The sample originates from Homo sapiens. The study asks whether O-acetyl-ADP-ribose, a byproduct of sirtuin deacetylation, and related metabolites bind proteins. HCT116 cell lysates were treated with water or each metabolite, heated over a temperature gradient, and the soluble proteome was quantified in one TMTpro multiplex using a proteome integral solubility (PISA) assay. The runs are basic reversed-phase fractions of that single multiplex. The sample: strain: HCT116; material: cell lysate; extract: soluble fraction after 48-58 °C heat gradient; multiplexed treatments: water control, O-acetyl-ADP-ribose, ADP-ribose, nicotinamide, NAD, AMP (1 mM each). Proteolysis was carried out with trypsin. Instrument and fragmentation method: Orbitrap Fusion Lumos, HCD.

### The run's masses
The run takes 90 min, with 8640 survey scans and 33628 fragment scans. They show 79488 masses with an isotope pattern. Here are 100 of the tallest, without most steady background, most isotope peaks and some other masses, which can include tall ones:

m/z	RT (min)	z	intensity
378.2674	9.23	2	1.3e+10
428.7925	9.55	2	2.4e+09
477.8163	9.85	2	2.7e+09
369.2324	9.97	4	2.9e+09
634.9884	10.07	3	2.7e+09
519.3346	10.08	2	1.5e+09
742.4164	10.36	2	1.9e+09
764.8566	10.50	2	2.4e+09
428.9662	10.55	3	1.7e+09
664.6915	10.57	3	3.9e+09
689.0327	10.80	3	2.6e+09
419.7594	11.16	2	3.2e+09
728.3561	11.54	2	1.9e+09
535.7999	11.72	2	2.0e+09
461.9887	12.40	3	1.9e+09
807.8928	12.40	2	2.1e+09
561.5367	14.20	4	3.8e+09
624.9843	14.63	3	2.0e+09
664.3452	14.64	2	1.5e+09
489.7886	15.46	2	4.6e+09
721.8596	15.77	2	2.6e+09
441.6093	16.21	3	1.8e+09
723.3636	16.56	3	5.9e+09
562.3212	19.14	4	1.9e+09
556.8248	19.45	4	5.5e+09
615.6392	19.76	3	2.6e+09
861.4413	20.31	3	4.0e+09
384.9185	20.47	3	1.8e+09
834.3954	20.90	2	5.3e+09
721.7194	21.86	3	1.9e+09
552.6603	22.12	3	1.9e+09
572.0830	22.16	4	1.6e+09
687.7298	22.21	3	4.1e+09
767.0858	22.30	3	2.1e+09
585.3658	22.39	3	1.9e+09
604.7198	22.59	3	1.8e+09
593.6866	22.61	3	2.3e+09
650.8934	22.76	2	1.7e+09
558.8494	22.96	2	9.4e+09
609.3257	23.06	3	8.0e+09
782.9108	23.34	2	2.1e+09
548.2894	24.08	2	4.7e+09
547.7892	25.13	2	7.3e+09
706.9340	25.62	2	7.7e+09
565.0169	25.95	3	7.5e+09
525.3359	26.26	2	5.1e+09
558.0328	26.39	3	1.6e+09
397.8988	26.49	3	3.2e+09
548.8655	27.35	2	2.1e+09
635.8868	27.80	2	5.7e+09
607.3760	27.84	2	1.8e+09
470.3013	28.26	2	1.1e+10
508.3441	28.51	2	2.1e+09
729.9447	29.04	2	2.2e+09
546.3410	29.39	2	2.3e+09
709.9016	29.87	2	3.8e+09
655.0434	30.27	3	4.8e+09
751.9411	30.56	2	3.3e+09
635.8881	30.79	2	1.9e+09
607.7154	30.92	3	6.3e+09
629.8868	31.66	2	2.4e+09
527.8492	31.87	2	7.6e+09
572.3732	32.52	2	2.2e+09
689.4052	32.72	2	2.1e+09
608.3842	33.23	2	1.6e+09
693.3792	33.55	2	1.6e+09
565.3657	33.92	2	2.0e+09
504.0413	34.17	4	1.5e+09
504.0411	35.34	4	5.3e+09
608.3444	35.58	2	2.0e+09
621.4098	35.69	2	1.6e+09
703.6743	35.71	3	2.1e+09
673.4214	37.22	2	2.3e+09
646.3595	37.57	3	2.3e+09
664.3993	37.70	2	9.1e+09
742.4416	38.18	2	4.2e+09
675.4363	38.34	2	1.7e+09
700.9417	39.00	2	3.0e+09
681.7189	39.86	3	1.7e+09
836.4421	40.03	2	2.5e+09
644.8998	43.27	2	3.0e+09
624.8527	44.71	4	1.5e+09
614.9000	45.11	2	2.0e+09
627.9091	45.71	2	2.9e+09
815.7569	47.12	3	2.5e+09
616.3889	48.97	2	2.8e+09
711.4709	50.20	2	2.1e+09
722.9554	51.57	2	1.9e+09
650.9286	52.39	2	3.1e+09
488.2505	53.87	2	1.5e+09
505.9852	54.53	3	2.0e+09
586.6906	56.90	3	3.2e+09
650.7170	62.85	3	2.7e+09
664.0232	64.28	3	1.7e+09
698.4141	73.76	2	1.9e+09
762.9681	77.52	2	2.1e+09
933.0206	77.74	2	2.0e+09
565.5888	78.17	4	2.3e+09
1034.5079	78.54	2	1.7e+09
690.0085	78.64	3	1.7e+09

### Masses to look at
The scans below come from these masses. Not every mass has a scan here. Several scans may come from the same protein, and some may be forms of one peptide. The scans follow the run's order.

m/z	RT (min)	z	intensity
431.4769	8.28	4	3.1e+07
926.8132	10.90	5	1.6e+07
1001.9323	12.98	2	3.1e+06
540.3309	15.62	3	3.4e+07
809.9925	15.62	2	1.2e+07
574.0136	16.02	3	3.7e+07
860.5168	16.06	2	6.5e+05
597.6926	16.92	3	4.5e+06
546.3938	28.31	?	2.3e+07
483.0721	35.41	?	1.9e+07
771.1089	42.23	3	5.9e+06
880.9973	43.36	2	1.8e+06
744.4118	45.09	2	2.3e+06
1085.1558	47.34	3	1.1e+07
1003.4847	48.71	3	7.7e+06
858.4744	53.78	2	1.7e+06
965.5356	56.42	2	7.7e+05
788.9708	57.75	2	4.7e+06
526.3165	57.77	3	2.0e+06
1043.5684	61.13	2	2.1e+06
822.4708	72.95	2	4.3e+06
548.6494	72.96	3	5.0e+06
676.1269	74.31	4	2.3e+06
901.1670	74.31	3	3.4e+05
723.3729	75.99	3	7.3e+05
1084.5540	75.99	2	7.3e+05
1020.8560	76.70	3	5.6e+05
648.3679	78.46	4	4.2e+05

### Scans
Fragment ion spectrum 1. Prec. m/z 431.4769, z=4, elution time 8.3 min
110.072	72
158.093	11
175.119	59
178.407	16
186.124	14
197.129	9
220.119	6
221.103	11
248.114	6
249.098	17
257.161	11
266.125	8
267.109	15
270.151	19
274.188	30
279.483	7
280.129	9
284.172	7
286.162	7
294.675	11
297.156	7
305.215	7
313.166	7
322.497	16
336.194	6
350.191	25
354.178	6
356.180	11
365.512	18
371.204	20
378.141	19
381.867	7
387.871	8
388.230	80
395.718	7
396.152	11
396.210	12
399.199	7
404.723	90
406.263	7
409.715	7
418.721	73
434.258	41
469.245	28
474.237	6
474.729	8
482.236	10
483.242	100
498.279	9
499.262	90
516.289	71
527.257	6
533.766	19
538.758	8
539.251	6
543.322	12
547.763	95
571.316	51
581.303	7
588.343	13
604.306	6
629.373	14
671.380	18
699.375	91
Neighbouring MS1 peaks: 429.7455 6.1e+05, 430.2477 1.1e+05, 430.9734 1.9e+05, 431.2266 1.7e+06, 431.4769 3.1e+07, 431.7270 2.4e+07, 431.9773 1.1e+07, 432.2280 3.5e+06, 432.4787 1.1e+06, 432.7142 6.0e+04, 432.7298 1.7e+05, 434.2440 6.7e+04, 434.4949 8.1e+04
First choice: [TMTpro]-EHQHEEIQNVR - secure, 99%
Protein: Atlastin-3 (ATL3, Q6DD88)
Annotated peaks:
110.072 immonium H
158.093 y1-NH3
175.119 y1
249.098 int HE-H2O
257.161 y2-NH3
266.125 int HQ
267.109 int HE
274.188 y2
279.483 b4+++
286.162 b2++
305.215 cleaved tag
322.497 b5+++
350.191 b3++
365.512 b6+++
371.204 y3-NH3
378.141 int HEE-H2O
388.230 y3
396.152 int HEE
406.263 a1
409.715 b4-H2O++
418.721 b4++
434.258 b1
474.237 b5-H2O++
474.729 b5-NH3++
483.242 b5++
498.279 y4-H2O
499.262 y4-NH3
516.289 y4
538.758 b6-H2O++
539.251 b6-NH3++
543.322 a2
547.763 b6++
571.316 b2
604.306 b7++
629.373 y5
671.380 a3
699.375 b3

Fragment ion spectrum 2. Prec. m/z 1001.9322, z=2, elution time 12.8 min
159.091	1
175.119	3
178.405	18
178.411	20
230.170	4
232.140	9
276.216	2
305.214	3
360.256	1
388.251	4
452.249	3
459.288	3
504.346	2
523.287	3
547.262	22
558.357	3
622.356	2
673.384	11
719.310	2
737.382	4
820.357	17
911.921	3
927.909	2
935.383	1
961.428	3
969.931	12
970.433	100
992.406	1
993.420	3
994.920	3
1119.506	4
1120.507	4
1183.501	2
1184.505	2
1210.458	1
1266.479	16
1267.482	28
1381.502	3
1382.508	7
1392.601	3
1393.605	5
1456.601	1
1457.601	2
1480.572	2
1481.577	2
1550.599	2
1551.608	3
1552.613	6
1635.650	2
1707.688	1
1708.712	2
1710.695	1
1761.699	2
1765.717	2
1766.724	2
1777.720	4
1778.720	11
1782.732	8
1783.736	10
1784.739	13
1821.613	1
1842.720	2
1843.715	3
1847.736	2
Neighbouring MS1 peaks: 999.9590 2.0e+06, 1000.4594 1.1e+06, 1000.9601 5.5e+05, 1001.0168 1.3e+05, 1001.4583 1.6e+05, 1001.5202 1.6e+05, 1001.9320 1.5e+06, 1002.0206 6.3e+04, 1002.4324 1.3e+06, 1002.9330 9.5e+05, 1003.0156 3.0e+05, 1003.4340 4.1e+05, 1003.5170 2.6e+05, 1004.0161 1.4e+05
First choice: [TMTpro]-M[Oxidation]AVDGGC[Carbamidomethyl]GDTGDWEGR - secure, 99%
Protein: NEDD8-activating enzyme E1 catalytic subunit (UBA3, Q8TBC4)
Annotated peaks:
159.091 immonium W
175.119 y1
232.140 y2
305.214 cleaved tag
452.249 b1
459.288 b2-CH4SO
523.287 b2
547.262 y4
558.357 b3-CH4SO
622.356 b3
673.384 b4-CH4SO
719.310 y6
737.382 b4
820.357 y7
935.383 y8
969.931 precursor-CH4SO++
992.406 y9
993.420 precursor-NH3++
1119.506 b9-CH4SO
1120.507 b9-CH4SO 13C
1183.501 b9
1184.505 b9 13C
1266.479 y12
1381.502 y13
1392.601 b12-CH4SO
1456.601 b12
1457.601 b12 13C
1480.572 y14
1481.577 y14 13C
1551.608 y15

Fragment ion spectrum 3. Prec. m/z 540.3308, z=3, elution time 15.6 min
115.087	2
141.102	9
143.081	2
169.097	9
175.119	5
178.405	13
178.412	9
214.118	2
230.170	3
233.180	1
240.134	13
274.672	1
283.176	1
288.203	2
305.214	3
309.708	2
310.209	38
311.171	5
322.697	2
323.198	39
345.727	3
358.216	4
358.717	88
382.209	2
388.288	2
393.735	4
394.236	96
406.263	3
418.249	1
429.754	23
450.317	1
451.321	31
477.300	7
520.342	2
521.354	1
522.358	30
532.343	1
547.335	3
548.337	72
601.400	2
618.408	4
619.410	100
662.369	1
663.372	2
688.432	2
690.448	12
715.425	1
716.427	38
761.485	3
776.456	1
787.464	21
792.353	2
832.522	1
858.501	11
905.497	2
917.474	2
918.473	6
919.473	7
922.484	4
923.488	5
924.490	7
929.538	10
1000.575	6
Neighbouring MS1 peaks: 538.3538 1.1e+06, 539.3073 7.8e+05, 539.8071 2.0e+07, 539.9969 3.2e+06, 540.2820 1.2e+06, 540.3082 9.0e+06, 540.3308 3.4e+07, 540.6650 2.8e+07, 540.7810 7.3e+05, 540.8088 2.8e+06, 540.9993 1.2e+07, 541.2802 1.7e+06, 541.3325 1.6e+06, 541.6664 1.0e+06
First choice: [TMTpro]-TAAPAAAAAPAK[TMTpro] - secure, 99%
Protein: Large ribosomal subunit protein uL10 (RPLP0, P05388) (or a close relative)
Annotated peaks:
115.087 int AA-CO
141.102 int AP-CO
143.081 int AA
169.097 int AP
214.118 int AAA
240.134 int AAP
305.214 cleaved tag
310.209 y3++
311.171 int AAPA
345.727 y4++
382.209 int PAAAA
406.263 b1
451.321 y1
477.300 b2
520.342 a3
522.358 y2
548.337 b3
601.400 y3-H2O
619.410 y3
688.432 a5
690.448 y4
716.427 b5
761.485 y5
787.464 b6
832.522 y6
858.501 b7
929.538 b8
1000.575 b9

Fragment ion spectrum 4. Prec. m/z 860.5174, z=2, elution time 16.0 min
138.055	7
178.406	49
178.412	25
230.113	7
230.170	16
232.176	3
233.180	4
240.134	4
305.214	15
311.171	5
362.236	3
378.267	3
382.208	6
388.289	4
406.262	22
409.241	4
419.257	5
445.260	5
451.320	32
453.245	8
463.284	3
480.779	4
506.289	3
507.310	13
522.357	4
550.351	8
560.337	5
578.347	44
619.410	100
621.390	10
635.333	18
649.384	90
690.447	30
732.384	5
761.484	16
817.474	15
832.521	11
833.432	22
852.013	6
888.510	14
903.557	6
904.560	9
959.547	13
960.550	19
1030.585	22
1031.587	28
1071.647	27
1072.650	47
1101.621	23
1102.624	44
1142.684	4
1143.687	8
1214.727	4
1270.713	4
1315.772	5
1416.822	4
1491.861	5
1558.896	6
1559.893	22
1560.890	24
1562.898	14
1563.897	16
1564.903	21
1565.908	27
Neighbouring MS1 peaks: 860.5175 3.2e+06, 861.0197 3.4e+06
Relative to scan 3, the neutral mass is about 101.05 Da heavier. Recurring here: scan 3's b1, y1, y2, y3, y4, y5 and y6. Shifted by that mass: that scan's b2 to 578.347 (b3 here), b3 to 649.384 (b4 here), b5 to 817.474 (b6 here), b6 to 888.510 (b7 here), b7 to 959.547 (b8 here).
First choice: [TMTpro]-TTAAPAAAAAPAK[TMTpro] - secure, 99%
Protein: Large ribosomal subunit protein uL10 (RPLP0, P05388) (or a close relative)
Annotated peaks:
240.134 int AAP
305.214 cleaved tag
311.171 int AAPA
378.267 a1
382.208 int PAAAA
406.262 b1
451.320 y1
453.245 int PAAAAA
507.310 b2
522.357 y2
550.351 a3
560.337 b3-H2O
578.347 b3
619.410 y3
621.390 a4
649.384 b4
690.447 y4
761.484 y5
817.474 b6
832.521 y6
888.510 b7
903.557 y7
959.547 b8
1030.585 b9
1031.587 b9 13C
1071.647 y9
1101.621 b10
1142.684 y10

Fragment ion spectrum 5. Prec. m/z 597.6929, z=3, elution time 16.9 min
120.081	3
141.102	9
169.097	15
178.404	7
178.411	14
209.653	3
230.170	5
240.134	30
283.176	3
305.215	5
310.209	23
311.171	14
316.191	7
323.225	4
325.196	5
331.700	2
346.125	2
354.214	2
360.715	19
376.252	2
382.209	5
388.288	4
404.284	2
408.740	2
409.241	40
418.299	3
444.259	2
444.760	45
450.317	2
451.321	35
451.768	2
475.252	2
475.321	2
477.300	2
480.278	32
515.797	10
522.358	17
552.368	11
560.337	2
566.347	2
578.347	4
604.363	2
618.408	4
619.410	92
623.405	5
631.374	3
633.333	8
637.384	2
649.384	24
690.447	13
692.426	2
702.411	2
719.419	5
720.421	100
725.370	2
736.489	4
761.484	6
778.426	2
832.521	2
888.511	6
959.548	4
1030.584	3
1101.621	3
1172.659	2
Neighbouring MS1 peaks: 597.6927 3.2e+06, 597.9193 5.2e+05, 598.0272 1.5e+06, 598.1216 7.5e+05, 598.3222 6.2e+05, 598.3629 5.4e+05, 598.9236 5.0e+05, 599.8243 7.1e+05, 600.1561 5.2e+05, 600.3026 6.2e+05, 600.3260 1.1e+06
Relative to scan 4, this peptide measures about 71.04 Da heavier. Shared peaks include that scan's y1, y2, y3, y4, y5 and y6. Shifted by that mass: that scan's b1 to 477.300 (b2 here), b2 to 578.347 (b3 here), b3 to 649.384 (b4 here), b4 to 720.421 (b5 here), b6 to 888.511 (b7 here).
First choice: [TMTpro]-ATTAAPAAAAAPAK[TMTpro] - secure, 99%
Protein: Large ribosomal subunit protein uL10 (RPLP0, P05388)
Annotated peaks:
141.102 int AP-CO
169.097 int AP
240.134 int AAP
305.215 cleaved tag
310.209 y3++
311.171 int AAPA
376.252 b1
382.209 int PAAAA
451.321 y1
477.300 b2
522.358 y2
560.337 b3-H2O
578.347 b3
619.410 y3
631.374 b4-H2O
649.384 b4
690.447 y4
692.426 a5
702.411 b5-H2O
720.421 b5
761.484 y5
832.521 y6
888.511 b7
959.548 b8
1030.584 b9
1101.621 b10
1172.659 b11

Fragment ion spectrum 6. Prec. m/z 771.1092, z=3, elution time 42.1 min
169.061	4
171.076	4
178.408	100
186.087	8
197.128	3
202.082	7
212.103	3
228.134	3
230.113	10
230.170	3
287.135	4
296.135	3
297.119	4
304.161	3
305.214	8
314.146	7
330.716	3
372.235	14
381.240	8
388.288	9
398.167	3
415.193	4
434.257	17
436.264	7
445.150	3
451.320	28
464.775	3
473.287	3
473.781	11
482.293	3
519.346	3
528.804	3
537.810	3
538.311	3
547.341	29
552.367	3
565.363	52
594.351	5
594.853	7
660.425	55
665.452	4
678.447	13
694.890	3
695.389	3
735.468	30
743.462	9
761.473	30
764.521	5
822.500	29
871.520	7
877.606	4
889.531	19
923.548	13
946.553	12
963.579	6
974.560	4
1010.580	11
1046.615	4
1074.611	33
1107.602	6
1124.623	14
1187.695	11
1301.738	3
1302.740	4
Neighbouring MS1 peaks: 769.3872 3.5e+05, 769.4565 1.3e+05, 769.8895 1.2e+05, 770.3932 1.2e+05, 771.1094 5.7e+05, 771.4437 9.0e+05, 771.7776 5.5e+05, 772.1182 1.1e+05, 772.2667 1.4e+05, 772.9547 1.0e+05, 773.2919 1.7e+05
First choice: [TMTpro]-EILTQGQINSTSGLNK[TMTpro] - secure, 99%
Protein: Lysine-specific demethylase 9 (RSBN1, Q5VWQ0)
Annotated peaks:
186.087 int QG
202.082 int NS
212.103 int TQ-H2O
228.134 int IN
230.113 int TQ
287.135 int TQG
305.214 cleaved tag
314.146 int QGQ
415.193 int TQGQ
434.257 b1
451.320 y1
519.346 a2
547.341 b2
565.363 y2
660.425 b3
678.447 y3
735.468 y4
743.462 b4-H2O
761.473 b4
822.500 y5
871.520 b5-H2O
889.531 b5
923.548 y6
946.553 b6
1010.580 y7
1046.615 a7
1074.611 b7
1107.602 y8-NH3
1124.623 y8
1187.695 b8
1301.738 b9
1302.740 b9 13C

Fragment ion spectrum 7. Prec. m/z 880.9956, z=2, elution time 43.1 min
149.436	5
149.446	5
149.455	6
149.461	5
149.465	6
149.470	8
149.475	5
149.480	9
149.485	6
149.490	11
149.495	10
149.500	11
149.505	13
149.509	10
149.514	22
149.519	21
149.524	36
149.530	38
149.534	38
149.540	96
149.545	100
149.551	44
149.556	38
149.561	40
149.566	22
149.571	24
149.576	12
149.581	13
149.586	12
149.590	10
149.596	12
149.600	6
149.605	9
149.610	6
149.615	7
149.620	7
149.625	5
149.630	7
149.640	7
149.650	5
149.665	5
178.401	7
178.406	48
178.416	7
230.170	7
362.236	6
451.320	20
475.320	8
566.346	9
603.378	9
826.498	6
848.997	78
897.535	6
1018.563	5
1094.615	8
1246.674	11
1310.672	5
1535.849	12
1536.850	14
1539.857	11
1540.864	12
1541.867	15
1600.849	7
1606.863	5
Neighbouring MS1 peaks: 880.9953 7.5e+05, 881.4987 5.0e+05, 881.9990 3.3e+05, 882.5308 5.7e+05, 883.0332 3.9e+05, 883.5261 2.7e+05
First choice: [TMTpro]-GLQGGM[Oxidation]AFLDK[TMTpro] - favoured, 75%
Protein: Atlastin-3 (ATL3, Q6DD88), if the peptide is right
Annotated peaks:
362.236 b1
451.320 y1
475.320 b2
566.346 y2
603.378 b3
826.498 y4
848.997 precursor-CH4SO++
897.535 y5
1018.563 b8-CH4SO
1094.615 y8-CH4SO
1246.674 b10-CH4SO
1310.672 b10

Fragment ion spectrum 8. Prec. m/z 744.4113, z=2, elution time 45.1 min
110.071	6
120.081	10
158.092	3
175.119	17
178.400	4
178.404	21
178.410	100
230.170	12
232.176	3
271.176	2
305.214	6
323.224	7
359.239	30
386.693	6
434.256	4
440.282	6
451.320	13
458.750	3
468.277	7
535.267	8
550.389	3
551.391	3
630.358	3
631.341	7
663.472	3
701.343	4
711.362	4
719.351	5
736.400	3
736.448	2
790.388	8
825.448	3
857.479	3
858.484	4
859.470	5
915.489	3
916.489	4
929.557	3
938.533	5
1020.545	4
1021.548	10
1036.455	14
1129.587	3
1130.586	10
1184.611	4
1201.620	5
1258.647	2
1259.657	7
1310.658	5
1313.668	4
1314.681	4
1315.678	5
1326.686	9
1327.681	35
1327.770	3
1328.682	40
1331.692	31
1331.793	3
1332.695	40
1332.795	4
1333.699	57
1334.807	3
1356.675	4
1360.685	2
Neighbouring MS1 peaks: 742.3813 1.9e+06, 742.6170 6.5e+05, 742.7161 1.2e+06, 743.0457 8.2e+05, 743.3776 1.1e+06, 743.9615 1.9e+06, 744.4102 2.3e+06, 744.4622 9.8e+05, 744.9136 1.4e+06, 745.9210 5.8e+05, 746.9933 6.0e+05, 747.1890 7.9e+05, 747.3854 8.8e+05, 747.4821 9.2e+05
First choice: [TMTpro]-YYLNGVDALR - probable, 90%
Protein: N-alpha-acetyltransferase 30 (NAA30, Q147X3)
Annotated peaks:
158.092 y1-NH3
175.119 y1
271.176 y2-NH3
305.214 cleaved tag
359.239 y3
440.282 a1
468.277 b1
630.358 y6
631.341 b2
857.479 y8
915.489 b5
1020.545 y9
1129.587 b7

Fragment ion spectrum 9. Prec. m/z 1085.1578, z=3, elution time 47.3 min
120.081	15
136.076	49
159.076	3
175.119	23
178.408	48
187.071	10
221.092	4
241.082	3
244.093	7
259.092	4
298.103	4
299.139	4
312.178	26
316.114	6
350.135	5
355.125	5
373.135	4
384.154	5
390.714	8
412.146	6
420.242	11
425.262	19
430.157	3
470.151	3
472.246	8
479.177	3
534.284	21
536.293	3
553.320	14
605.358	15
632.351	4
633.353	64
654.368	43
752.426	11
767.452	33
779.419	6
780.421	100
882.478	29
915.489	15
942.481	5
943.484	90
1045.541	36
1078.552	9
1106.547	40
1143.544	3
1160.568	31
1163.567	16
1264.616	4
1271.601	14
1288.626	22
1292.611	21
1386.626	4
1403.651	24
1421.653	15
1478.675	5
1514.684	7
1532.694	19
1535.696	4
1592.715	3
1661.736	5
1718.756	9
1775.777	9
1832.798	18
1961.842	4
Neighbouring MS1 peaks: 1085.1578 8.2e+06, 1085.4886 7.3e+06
First choice: [TMTpro]-DNVFYYGEEGGGEEDQDYDITQLHR - secure, 99%
Protein: Cadherin-3 (CDH3, P22223)
Annotated peaks:
120.081 immonium F
136.076 immonium Y
159.076 int GE-CO
175.119 y1
187.071 int GE
221.092 int YG
241.082 int EE-H2O
244.093 int DQ
259.092 int EE
298.103 int GEE-H2O
312.178 y2
316.114 int GEE
350.135 int YGE
355.125 int EDQ-H2O
373.135 int EDQ
384.154 int YYG
420.242 b1
425.262 y3
479.177 int YGEE
534.284 b2
536.293 y4-NH3
553.320 y4
605.358 a3
633.353 b3
654.368 y5
752.426 a4
767.452 y6
780.421 b4
882.478 y7
915.489 a5
943.484 b5
1045.541 y8
1078.552 a6
1106.547 b6
1143.544 y9-NH3
1160.568 y9
1163.567 b7
1264.616 a8
1271.601 y10-NH3
1288.626 y10
1292.611 b8
1386.626 y11-NH3
1403.651 y11
1421.653 b9
1478.675 b10
1514.684 y12-H2O
1532.694 y12
1535.696 b11
1592.715 b12
1661.736 y13
1718.756 y14
1775.777 y15
1832.798 y16
1961.842 y17

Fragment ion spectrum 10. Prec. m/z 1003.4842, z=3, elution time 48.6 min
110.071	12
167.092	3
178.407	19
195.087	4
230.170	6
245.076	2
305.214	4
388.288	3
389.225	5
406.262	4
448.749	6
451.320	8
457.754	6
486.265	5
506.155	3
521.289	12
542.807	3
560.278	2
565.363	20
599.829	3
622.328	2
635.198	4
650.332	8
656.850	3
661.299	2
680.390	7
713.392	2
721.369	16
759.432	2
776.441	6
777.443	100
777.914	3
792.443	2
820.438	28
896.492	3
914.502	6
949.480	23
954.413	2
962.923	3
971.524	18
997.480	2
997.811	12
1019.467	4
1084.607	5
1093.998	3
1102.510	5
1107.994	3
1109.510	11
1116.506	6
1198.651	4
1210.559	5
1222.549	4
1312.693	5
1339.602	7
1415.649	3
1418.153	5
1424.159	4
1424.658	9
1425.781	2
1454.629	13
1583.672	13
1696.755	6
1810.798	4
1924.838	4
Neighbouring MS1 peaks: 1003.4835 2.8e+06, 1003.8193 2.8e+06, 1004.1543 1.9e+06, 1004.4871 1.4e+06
First choice: [TMTpro]-TDEAVEC[Carbamidomethyl]TEDELNNLGHPDNK[TMTpro] - secure, 99%
Protein: Mucosa-associated lymphoid tissue lymphoma translocation protein 1 (MALT1, Q9UDY8)
Annotated peaks:
110.071 immonium H
167.092 int GH-CO
195.087 int GH
245.076 int DE
305.214 cleaved tag
389.225 y4++
406.262 b1
448.749 y5-H2O++
451.320 y1
457.754 y5++
486.265 y6++
506.155 int C[Carbamidomethyl]TED
521.289 b2
542.807 y7++
565.363 y2
599.829 y8++
650.332 b3
656.850 y9++
680.390 y3
713.392 y10++
721.369 b4
759.432 y4-H2O
777.443 y4
777.914 y11++
792.443 a5
820.438 b5
896.492 y5-H2O
914.502 y5
949.480 b6
971.524 y6
997.480 precursor-H2O+++
997.811 precursor-NH3+++
1084.607 y7
1107.994 b17-NH3++
1109.510 b7
1116.506 b17++
1198.651 y8
1210.559 b8
1222.549 b19++
1312.693 y9
1339.602 b9
1425.781 y10
1454.629 b10
1583.672 b11
1696.755 b12
1810.798 b13
1924.838 b14

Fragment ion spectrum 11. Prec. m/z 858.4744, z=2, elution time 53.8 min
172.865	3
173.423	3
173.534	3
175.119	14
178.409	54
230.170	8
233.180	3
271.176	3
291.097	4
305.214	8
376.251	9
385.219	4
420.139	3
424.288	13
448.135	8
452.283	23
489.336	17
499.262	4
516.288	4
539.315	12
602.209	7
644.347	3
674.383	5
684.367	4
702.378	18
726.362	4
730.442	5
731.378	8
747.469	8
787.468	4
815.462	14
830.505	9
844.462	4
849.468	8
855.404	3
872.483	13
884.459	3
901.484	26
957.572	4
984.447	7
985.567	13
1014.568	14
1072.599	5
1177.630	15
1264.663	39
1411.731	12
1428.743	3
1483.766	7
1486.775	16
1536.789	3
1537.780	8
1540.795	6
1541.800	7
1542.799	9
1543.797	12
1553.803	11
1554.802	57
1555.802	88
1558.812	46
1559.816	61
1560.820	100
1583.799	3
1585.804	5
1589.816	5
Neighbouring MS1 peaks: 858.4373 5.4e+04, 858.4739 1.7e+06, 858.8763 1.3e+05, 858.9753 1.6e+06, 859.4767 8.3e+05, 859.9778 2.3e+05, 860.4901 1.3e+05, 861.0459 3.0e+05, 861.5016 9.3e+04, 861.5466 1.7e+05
First choice: [TMTpro]-FSYIGLSQNNLR - secure, 99%
Protein: Ran-binding protein 9 (RANBP9, Q96S59)
Annotated peaks:
175.119 y1
271.176 y2-NH3
305.214 cleaved tag
385.219 y3-NH3
424.288 a1
452.283 b1
499.262 y4-NH3
516.288 y4
539.315 b2
644.347 y5
674.383 a3
684.367 b3-H2O
702.378 b3
731.378 y6
787.468 a4
815.462 b4
844.462 y7
849.468 precursor-H2O++
872.483 b5
884.459 y8-NH3
901.484 y8
957.572 a6
985.567 b6
1014.568 y9
1072.599 b7
1177.630 y10
1264.663 y11
1428.743 b10

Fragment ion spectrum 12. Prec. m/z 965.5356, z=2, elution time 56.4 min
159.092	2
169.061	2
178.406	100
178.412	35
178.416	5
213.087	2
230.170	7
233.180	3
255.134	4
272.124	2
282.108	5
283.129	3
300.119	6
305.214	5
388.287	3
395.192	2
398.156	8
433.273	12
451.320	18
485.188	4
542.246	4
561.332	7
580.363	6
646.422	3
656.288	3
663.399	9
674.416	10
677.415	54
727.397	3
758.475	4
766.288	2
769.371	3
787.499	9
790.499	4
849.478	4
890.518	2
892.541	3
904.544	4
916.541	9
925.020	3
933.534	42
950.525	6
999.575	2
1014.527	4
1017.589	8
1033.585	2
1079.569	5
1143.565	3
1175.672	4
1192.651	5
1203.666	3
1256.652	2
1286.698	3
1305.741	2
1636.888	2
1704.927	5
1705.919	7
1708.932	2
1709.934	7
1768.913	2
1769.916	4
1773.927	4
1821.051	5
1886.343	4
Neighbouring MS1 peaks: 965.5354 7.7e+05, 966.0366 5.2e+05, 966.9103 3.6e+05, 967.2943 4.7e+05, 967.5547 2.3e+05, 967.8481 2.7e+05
First choice: [TMTpro]-QQLLETWM[Oxidation]EK[TMTpro] - secure, 99%
Protein: Anoctamin-1 (ANO1, Q5XXA6)
Annotated peaks:
159.092 immonium W
305.214 cleaved tag
433.273 b1
451.320 y1
561.332 b2
580.363 y2
646.422 a3
663.399 y3-CH4SO
674.416 b3
727.397 y3
787.499 b4
849.478 y4-CH4SO
916.541 b5
933.534 precursor-CH4SO++
950.525 y5-CH4SO
999.575 b6-H2O
1014.527 y5
1017.589 b6
1079.569 y6-CH4SO
1143.565 y6
1175.672 a7
1192.651 y7-CH4SO
1203.666 b7
1256.652 y7
1286.698 b8-CH4SO
1305.741 y8-CH4SO

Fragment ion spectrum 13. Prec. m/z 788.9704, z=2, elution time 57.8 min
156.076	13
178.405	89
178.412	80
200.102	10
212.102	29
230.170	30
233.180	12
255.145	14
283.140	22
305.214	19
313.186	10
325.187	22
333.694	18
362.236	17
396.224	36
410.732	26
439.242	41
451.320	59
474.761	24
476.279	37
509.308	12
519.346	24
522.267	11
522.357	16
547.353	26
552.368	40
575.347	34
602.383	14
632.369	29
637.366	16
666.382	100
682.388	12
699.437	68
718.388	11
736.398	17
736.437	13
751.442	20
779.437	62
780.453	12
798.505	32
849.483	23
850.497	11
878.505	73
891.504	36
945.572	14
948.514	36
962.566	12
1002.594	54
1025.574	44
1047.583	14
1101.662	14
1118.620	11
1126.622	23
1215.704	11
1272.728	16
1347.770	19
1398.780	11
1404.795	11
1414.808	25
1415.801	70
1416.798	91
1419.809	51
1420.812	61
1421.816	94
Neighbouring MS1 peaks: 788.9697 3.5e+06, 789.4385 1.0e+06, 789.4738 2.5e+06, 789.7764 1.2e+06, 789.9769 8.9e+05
First choice: [TMTpro]-GNVGFVFTK[TMTpro] - secure, 99%
Protein: Large ribosomal subunit protein uL10 (RPLP0, P05388) (or a close relative)
Annotated peaks:
305.214 cleaved tag
362.236 b1
451.320 y1
476.279 b2
547.353 a3
552.368 y2
575.347 b3
632.369 b4
699.437 y3
751.442 a5
779.437 b5
780.453 precursor-NH3++
798.505 y4
878.505 b6
945.572 y5
1002.594 y6
1025.574 b7
1101.662 y7
1126.622 b8
1215.704 y8
Further peaks fit a co-eluting peptide: [TMTpro]-GC[Carbamidomethyl]ITIIGGGDTATC[Carbamidomethyl]C[Carbamidomethyl]AK[TMTpro] (3+), giving b2 522.267, y2 522.357, y3 682.388, b4 736.398, b5 849.483, b6 962.566

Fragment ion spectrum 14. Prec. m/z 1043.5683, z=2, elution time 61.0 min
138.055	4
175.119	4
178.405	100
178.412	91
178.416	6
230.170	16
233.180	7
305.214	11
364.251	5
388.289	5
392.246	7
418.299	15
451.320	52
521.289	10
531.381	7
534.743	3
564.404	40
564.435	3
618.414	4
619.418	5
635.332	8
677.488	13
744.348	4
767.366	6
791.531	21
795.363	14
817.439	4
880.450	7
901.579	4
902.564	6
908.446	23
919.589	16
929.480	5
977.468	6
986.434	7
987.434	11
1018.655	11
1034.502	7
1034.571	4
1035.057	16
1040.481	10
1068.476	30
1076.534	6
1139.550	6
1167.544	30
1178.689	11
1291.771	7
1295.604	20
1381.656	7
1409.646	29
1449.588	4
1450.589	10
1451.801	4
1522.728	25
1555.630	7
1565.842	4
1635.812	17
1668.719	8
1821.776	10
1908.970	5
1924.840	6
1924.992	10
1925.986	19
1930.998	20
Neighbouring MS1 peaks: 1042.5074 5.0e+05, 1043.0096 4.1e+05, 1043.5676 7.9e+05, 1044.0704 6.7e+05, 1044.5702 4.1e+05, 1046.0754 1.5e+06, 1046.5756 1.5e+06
First choice: [TMTpro]-SENC[Carbamidomethyl]LC[Carbamidomethyl]VQNILK[TMTpro] - secure, 99%
Protein: Mucosa-associated lymphoid tissue lymphoma translocation protein 1 (MALT1, Q9UDY8)
Annotated peaks:
305.214 cleaved tag
364.251 a1
392.246 b1
451.320 y1
521.289 b2
564.404 y2
635.332 b3
677.488 y3
767.366 a4
791.531 y4
795.363 b4
880.450 a5
902.564 y5-NH3
908.446 b5
919.589 y5
1018.655 y6
1034.571 precursor-H2O++
1035.057 precursor-NH3++
1040.481 a6
1068.476 b6
1139.550 a7
1167.544 b7
1178.689 y7
1291.771 y8
1295.604 b8
1381.656 a9
1409.646 b9
1451.801 y9
1522.728 b10
1565.842 y10
1635.812 b11

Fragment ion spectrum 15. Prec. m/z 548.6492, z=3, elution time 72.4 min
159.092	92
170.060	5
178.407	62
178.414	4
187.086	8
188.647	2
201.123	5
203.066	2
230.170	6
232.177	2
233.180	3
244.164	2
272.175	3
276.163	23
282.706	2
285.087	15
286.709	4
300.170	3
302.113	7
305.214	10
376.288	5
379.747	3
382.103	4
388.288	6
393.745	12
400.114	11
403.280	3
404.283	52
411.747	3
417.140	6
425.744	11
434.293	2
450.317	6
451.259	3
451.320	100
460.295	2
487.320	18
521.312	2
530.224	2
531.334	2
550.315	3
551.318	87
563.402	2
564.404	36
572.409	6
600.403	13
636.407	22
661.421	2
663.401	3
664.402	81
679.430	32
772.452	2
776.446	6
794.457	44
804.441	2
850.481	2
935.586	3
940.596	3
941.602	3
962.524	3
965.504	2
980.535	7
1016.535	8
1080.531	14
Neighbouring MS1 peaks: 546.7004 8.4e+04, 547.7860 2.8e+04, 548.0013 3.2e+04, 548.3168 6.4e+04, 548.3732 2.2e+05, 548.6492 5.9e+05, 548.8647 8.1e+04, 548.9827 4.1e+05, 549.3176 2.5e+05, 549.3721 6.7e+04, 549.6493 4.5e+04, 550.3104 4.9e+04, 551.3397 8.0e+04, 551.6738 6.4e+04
First choice: [TMTpro]-VM[Oxidation]IWDDLK[TMTpro] - secure, 99%
Protein: WD repeat domain phosphoinositide-interacting protein 3 (WDR45B, Q5MNZ6)
Annotated peaks:
159.092 immonium W
272.175 int IW-CO
282.706 y2++
300.170 int IW
302.113 int WD
305.214 cleaved tag
376.288 a1
404.283 b1
417.140 int WDD
434.293 y1-NH3
451.320 y1
487.320 b2-CH4SO
530.224 int IWDD
551.318 b2
564.404 y2
600.403 b3-CH4SO
636.407 a3
661.421 y3-H2O
664.402 b3
679.430 y3
776.446 y4-H2O
794.457 y4
850.481 b4
962.524 y5-H2O
965.504 b5
980.535 y5
1016.535 b6-CH4SO
1080.531 b6

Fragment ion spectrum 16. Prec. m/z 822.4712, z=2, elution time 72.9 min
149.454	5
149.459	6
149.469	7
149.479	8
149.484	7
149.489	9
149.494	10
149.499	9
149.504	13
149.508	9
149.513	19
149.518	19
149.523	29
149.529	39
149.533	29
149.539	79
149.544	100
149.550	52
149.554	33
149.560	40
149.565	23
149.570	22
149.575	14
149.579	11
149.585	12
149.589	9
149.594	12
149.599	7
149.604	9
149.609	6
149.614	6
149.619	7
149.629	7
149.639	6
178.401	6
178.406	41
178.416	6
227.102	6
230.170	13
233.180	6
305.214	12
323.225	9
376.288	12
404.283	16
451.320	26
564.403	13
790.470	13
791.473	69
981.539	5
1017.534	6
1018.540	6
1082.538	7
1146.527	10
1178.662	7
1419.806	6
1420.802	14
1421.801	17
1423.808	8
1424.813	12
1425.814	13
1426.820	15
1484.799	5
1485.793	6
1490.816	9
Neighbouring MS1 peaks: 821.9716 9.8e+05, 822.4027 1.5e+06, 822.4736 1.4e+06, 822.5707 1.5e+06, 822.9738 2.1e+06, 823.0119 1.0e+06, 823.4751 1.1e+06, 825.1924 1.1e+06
Same neutral mass as scan 15, in a different charge state and at about the same time. Shared peaks include that scan's b1, y1 and y2.
First choice: [TMTpro]-VM[Oxidation]IWDDLK[TMTpro] - probable, 90%
Protein: WD repeat domain phosphoinositide-interacting protein 3 (WDR45B, Q5MNZ6)
Annotated peaks:
305.214 cleaved tag
376.288 a1
404.283 b1
451.320 y1
564.403 y2
790.470 precursor-CH4SO++

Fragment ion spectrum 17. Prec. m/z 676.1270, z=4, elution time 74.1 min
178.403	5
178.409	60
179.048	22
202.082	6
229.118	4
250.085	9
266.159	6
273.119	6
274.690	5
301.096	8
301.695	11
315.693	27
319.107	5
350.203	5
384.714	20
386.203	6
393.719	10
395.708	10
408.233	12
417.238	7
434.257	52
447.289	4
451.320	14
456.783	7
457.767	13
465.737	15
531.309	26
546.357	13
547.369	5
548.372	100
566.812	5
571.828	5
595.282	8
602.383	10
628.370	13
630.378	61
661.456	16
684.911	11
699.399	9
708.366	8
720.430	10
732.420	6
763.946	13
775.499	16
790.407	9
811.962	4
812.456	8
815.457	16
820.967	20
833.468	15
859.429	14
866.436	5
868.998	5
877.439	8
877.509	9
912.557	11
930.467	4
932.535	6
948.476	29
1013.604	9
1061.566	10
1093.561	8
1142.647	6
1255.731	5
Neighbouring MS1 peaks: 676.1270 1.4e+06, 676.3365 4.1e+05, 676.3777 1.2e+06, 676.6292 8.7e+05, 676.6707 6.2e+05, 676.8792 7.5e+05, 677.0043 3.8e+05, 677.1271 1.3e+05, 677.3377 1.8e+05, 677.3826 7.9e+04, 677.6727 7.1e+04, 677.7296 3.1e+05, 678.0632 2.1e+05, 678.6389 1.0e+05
First choice: [TMTpro]-EPVC[Carbamidomethyl]SALNSAILETHNLPK[TMTpro] - secure, 99%
Protein: Ran-binding protein 9 (RANBP9, Q96S59)
Annotated peaks:
202.082 int NS
273.119 int NSA
274.690 y2++
301.096 int C[Carbamidomethyl]SA-H2O
319.107 int C[Carbamidomethyl]SA
386.203 int SALN
434.257 b1
451.320 y1
456.783 y5++
531.309 b2
548.372 y2
571.828 y7++
602.383 a3
628.370 y8++
630.378 b3
661.456 y3
684.911 y9++
720.430 y10++
763.946 y11++
775.499 y4
790.407 b4
811.962 y12-H2O++
812.456 y12-NH3++
820.967 y12++
859.429 b5-H2O
868.998 y13-NH3++
877.439 b5
877.509 y13++
912.557 y5
930.467 b6-H2O
948.476 b6
1013.604 y6
1061.566 b7
1142.647 y7
1255.731 y8
Further peaks fit a co-eluting peptide: [TMTpro]-AAVEGTVEAGATVESTAC[Carbamidomethyl] (3+), giving y1 179.048, y2 250.085, b2 447.289, b3 546.357, b5 732.420, b6 833.468, b7 932.535

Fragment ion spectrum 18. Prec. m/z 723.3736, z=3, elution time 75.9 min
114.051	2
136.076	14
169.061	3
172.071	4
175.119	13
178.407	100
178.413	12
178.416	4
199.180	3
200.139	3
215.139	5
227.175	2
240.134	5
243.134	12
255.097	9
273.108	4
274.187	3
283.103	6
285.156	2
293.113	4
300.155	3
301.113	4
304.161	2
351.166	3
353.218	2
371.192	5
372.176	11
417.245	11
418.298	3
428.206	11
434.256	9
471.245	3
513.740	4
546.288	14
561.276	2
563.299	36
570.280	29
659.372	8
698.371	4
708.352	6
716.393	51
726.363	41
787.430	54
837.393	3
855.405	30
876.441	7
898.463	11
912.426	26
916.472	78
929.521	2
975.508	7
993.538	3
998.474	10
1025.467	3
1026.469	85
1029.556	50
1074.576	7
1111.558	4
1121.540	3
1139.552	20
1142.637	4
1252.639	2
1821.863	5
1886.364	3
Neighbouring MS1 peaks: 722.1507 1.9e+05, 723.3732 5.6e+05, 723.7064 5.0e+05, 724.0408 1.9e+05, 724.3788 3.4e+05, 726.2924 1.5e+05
First choice: [TMTpro]-EEYEGNLLEAGLELER - secure, 99%
Protein: Anoctamin-1 (ANO1, Q5XXA6)
Annotated peaks:
136.076 immonium Y
172.071 int GN
175.119 y1
199.180 int LL-CO
215.139 int LE-CO
227.175 int LL
243.134 int LE
283.103 int EGN-H2O
285.156 int GNL
293.113 int EY
300.155 int GLE
301.113 int EGN
304.161 y2
371.192 int LEAG
372.176 int ELE
417.245 y3
434.256 b1
546.288 y4
563.299 b2
659.372 y5
698.371 a3
708.352 b3-H2O
716.393 y6
726.363 b3
787.430 y7
837.393 b4-H2O
855.405 b4
898.463 y8-H2O
912.426 b5
916.472 y8
998.474 a6
1026.469 b6
1029.556 y9
1111.558 a7
1121.540 b7-H2O
1139.552 b7
1142.637 y10
1252.639 b8

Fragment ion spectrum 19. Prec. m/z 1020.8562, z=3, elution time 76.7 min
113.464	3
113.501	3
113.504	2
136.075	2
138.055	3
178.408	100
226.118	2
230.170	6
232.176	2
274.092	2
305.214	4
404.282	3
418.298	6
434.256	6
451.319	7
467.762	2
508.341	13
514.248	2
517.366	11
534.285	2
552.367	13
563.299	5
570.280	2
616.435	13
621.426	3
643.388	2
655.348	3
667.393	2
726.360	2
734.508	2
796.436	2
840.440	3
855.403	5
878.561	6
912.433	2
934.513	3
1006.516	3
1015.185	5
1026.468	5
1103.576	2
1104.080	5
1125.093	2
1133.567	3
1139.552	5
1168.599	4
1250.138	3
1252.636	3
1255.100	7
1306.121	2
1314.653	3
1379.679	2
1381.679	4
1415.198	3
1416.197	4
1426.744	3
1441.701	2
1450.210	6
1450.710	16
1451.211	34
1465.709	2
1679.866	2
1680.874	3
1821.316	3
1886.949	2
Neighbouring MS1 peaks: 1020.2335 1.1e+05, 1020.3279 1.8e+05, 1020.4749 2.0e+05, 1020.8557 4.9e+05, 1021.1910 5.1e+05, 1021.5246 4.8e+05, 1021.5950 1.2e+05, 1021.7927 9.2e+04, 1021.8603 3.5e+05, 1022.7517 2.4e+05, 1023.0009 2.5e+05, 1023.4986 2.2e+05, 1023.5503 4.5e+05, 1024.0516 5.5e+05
Against scan 18, the neutral mass is about 892.45 Da heavier. Recurring here: that scan's b1, b2, b3, b4, b5, b6, b7 and b8. Moved by the same mass: scan 18's y7 to 1679.866 (y12 here).
First choice: [TMTpro]-EEYEGNLLEAGLELERDEDTK[TMTpro] - secure, 99%
Protein: Anoctamin-1 (ANO1, Q5XXA6)
Annotated peaks:
136.075 immonium Y
305.214 cleaved tag
434.256 b1
451.319 y1
534.285 y6++
552.367 y2
563.299 b2
655.348 y8++
667.393 y3
726.360 b3
796.436 y4
840.440 y12++
855.403 b4
912.433 b5
1015.185 precursor-NH3+++
1026.468 b6
1103.576 y17++
1104.080 y17++ 13C
1139.552 b7
1252.636 b8
1255.100 b19++
1381.679 b9
1679.866 y12
1680.874 y12 13C

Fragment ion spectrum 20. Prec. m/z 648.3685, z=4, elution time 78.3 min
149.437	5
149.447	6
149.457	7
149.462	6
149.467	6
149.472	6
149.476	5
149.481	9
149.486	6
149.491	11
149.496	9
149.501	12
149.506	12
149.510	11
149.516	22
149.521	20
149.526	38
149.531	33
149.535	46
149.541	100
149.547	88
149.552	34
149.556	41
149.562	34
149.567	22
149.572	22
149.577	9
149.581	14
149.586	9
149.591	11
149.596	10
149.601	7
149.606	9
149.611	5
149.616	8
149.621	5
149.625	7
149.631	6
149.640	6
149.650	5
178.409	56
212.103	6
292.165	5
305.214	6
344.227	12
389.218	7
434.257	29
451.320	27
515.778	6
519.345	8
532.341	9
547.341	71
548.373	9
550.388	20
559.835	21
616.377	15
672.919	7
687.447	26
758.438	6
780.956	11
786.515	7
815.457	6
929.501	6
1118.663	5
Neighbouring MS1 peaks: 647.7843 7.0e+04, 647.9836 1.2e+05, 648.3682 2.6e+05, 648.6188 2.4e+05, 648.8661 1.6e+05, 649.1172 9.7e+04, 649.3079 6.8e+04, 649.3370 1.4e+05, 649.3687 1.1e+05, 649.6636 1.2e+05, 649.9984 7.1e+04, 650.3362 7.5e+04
First choice: [TMTpro]-EIPNGNTSELIFNAVHVK[TMTpro] - secure, 99%
Protein: Mucosa-associated lymphoid tissue lymphoma translocation protein 1 (MALT1, Q9UDY8)
Annotated peaks:
305.214 cleaved tag
344.227 y3++
434.257 b1
451.320 y1
519.345 a2
547.341 b2
550.388 y2
559.835 y7++
616.377 y8++
672.919 y9++
687.447 y3
758.438 b4
780.956 y11++
786.515 y4
815.457 b5
929.501 b6
1118.663 y7

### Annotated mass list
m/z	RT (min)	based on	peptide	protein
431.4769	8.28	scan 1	[TMTpro]-EHQHEEIQNVR	ATL3
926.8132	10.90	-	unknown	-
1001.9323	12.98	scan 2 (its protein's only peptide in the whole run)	[TMTpro]-M[Oxidation]AVDGGC[Carbamidomethyl]GDTGDWEGR	UBA3 (rests on one peptide)
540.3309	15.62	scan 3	[TMTpro]-TAAPAAAAAPAK[TMTpro]	RPLP0 (or a close relative)
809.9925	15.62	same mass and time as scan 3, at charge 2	[TMTpro]-TAAPAAAAAPAK[TMTpro]	RPLP0 (or a close relative)
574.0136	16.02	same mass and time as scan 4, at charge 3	[TMTpro]-TTAAPAAAAAPAK[TMTpro]	RPLP0 (or a close relative)
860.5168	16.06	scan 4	[TMTpro]-TTAAPAAAAAPAK[TMTpro]	RPLP0 (or a close relative)
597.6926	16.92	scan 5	[TMTpro]-ATTAAPAAAAAPAK[TMTpro]	RPLP0
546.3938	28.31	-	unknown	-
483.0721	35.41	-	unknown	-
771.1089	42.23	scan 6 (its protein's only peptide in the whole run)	[TMTpro]-EILTQGQINSTSGLNK[TMTpro]	RSBN1 (rests on one peptide)
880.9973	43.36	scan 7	[TMTpro]-GLQGGM[Oxidation]AFLDK[TMTpro] (uncertain)	ATL3, if the peptide is right
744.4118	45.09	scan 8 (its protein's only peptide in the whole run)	[TMTpro]-YYLNGVDALR	NAA30 (rests on one peptide)
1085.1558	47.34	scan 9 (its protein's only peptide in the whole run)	[TMTpro]-DNVFYYGEEGGGEEDQDYDITQLHR	CDH3 (rests on one peptide)
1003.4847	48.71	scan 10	[TMTpro]-TDEAVEC[Carbamidomethyl]TEDELNNLGHPDNK[TMTpro]	MALT1
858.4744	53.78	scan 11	[TMTpro]-FSYIGLSQNNLR	RANBP9
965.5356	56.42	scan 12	[TMTpro]-QQLLETWM[Oxidation]EK[TMTpro]	ANO1
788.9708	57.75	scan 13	[TMTpro]-GNVGFVFTK[TMTpro]	RPLP0 (or a close relative)
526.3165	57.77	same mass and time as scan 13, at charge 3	[TMTpro]-GNVGFVFTK[TMTpro]	RPLP0 (or a close relative)
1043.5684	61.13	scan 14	[TMTpro]-SENC[Carbamidomethyl]LC[Carbamidomethyl]VQNILK[TMTpro]	MALT1
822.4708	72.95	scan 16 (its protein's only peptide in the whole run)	[TMTpro]-VM[Oxidation]IWDDLK[TMTpro]	WDR45B (rests on one peptide)
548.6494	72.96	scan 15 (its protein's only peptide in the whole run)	[TMTpro]-VM[Oxidation]IWDDLK[TMTpro]	WDR45B (rests on one peptide)
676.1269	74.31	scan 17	[TMTpro]-EPVC[Carbamidomethyl]SALNSAILETHNLPK[TMTpro]	RANBP9
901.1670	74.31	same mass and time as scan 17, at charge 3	[TMTpro]-EPVC[Carbamidomethyl]SALNSAILETHNLPK[TMTpro]	RANBP9
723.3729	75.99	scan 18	[TMTpro]-EEYEGNLLEAGLELER	ANO1
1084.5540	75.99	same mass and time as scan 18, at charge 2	[TMTpro]-EEYEGNLLEAGLELER	ANO1
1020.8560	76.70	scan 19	[TMTpro]-EEYEGNLLEAGLELERDEDTK[TMTpro]	ANO1
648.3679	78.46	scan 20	[TMTpro]-EIPNGNTSELIFNAVHVK[TMTpro]	MALT1

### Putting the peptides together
- Scans 3, 4, 5 and 13: 4 peptides of Large ribosomal subunit protein uL10 (RPLP0, P05388). These scans cover residues 84-92 and 284-297 of its 317 residues. 3 of the peptides could also come from a close relative.
- Scans 10, 14 and 20: 3 peptides of Mucosa-associated lymphoid tissue lymphoma translocation protein 1 (MALT1, Q9UDY8). These scans cover residues 166-183, 311-331 and 436-447 of its 824 residues.
- Scans 11 and 17: 2 peptides of Ran-binding protein 9 (RANBP9, Q96S59). These scans cover residues 175-186 and 675-693 of its 729 residues.
- Scans 12, 18 and 19: 3 peptides of Anoctamin-1 (ANO1, Q5XXA6). These scans cover residues 129-149 and 942-951 of its 986 residues.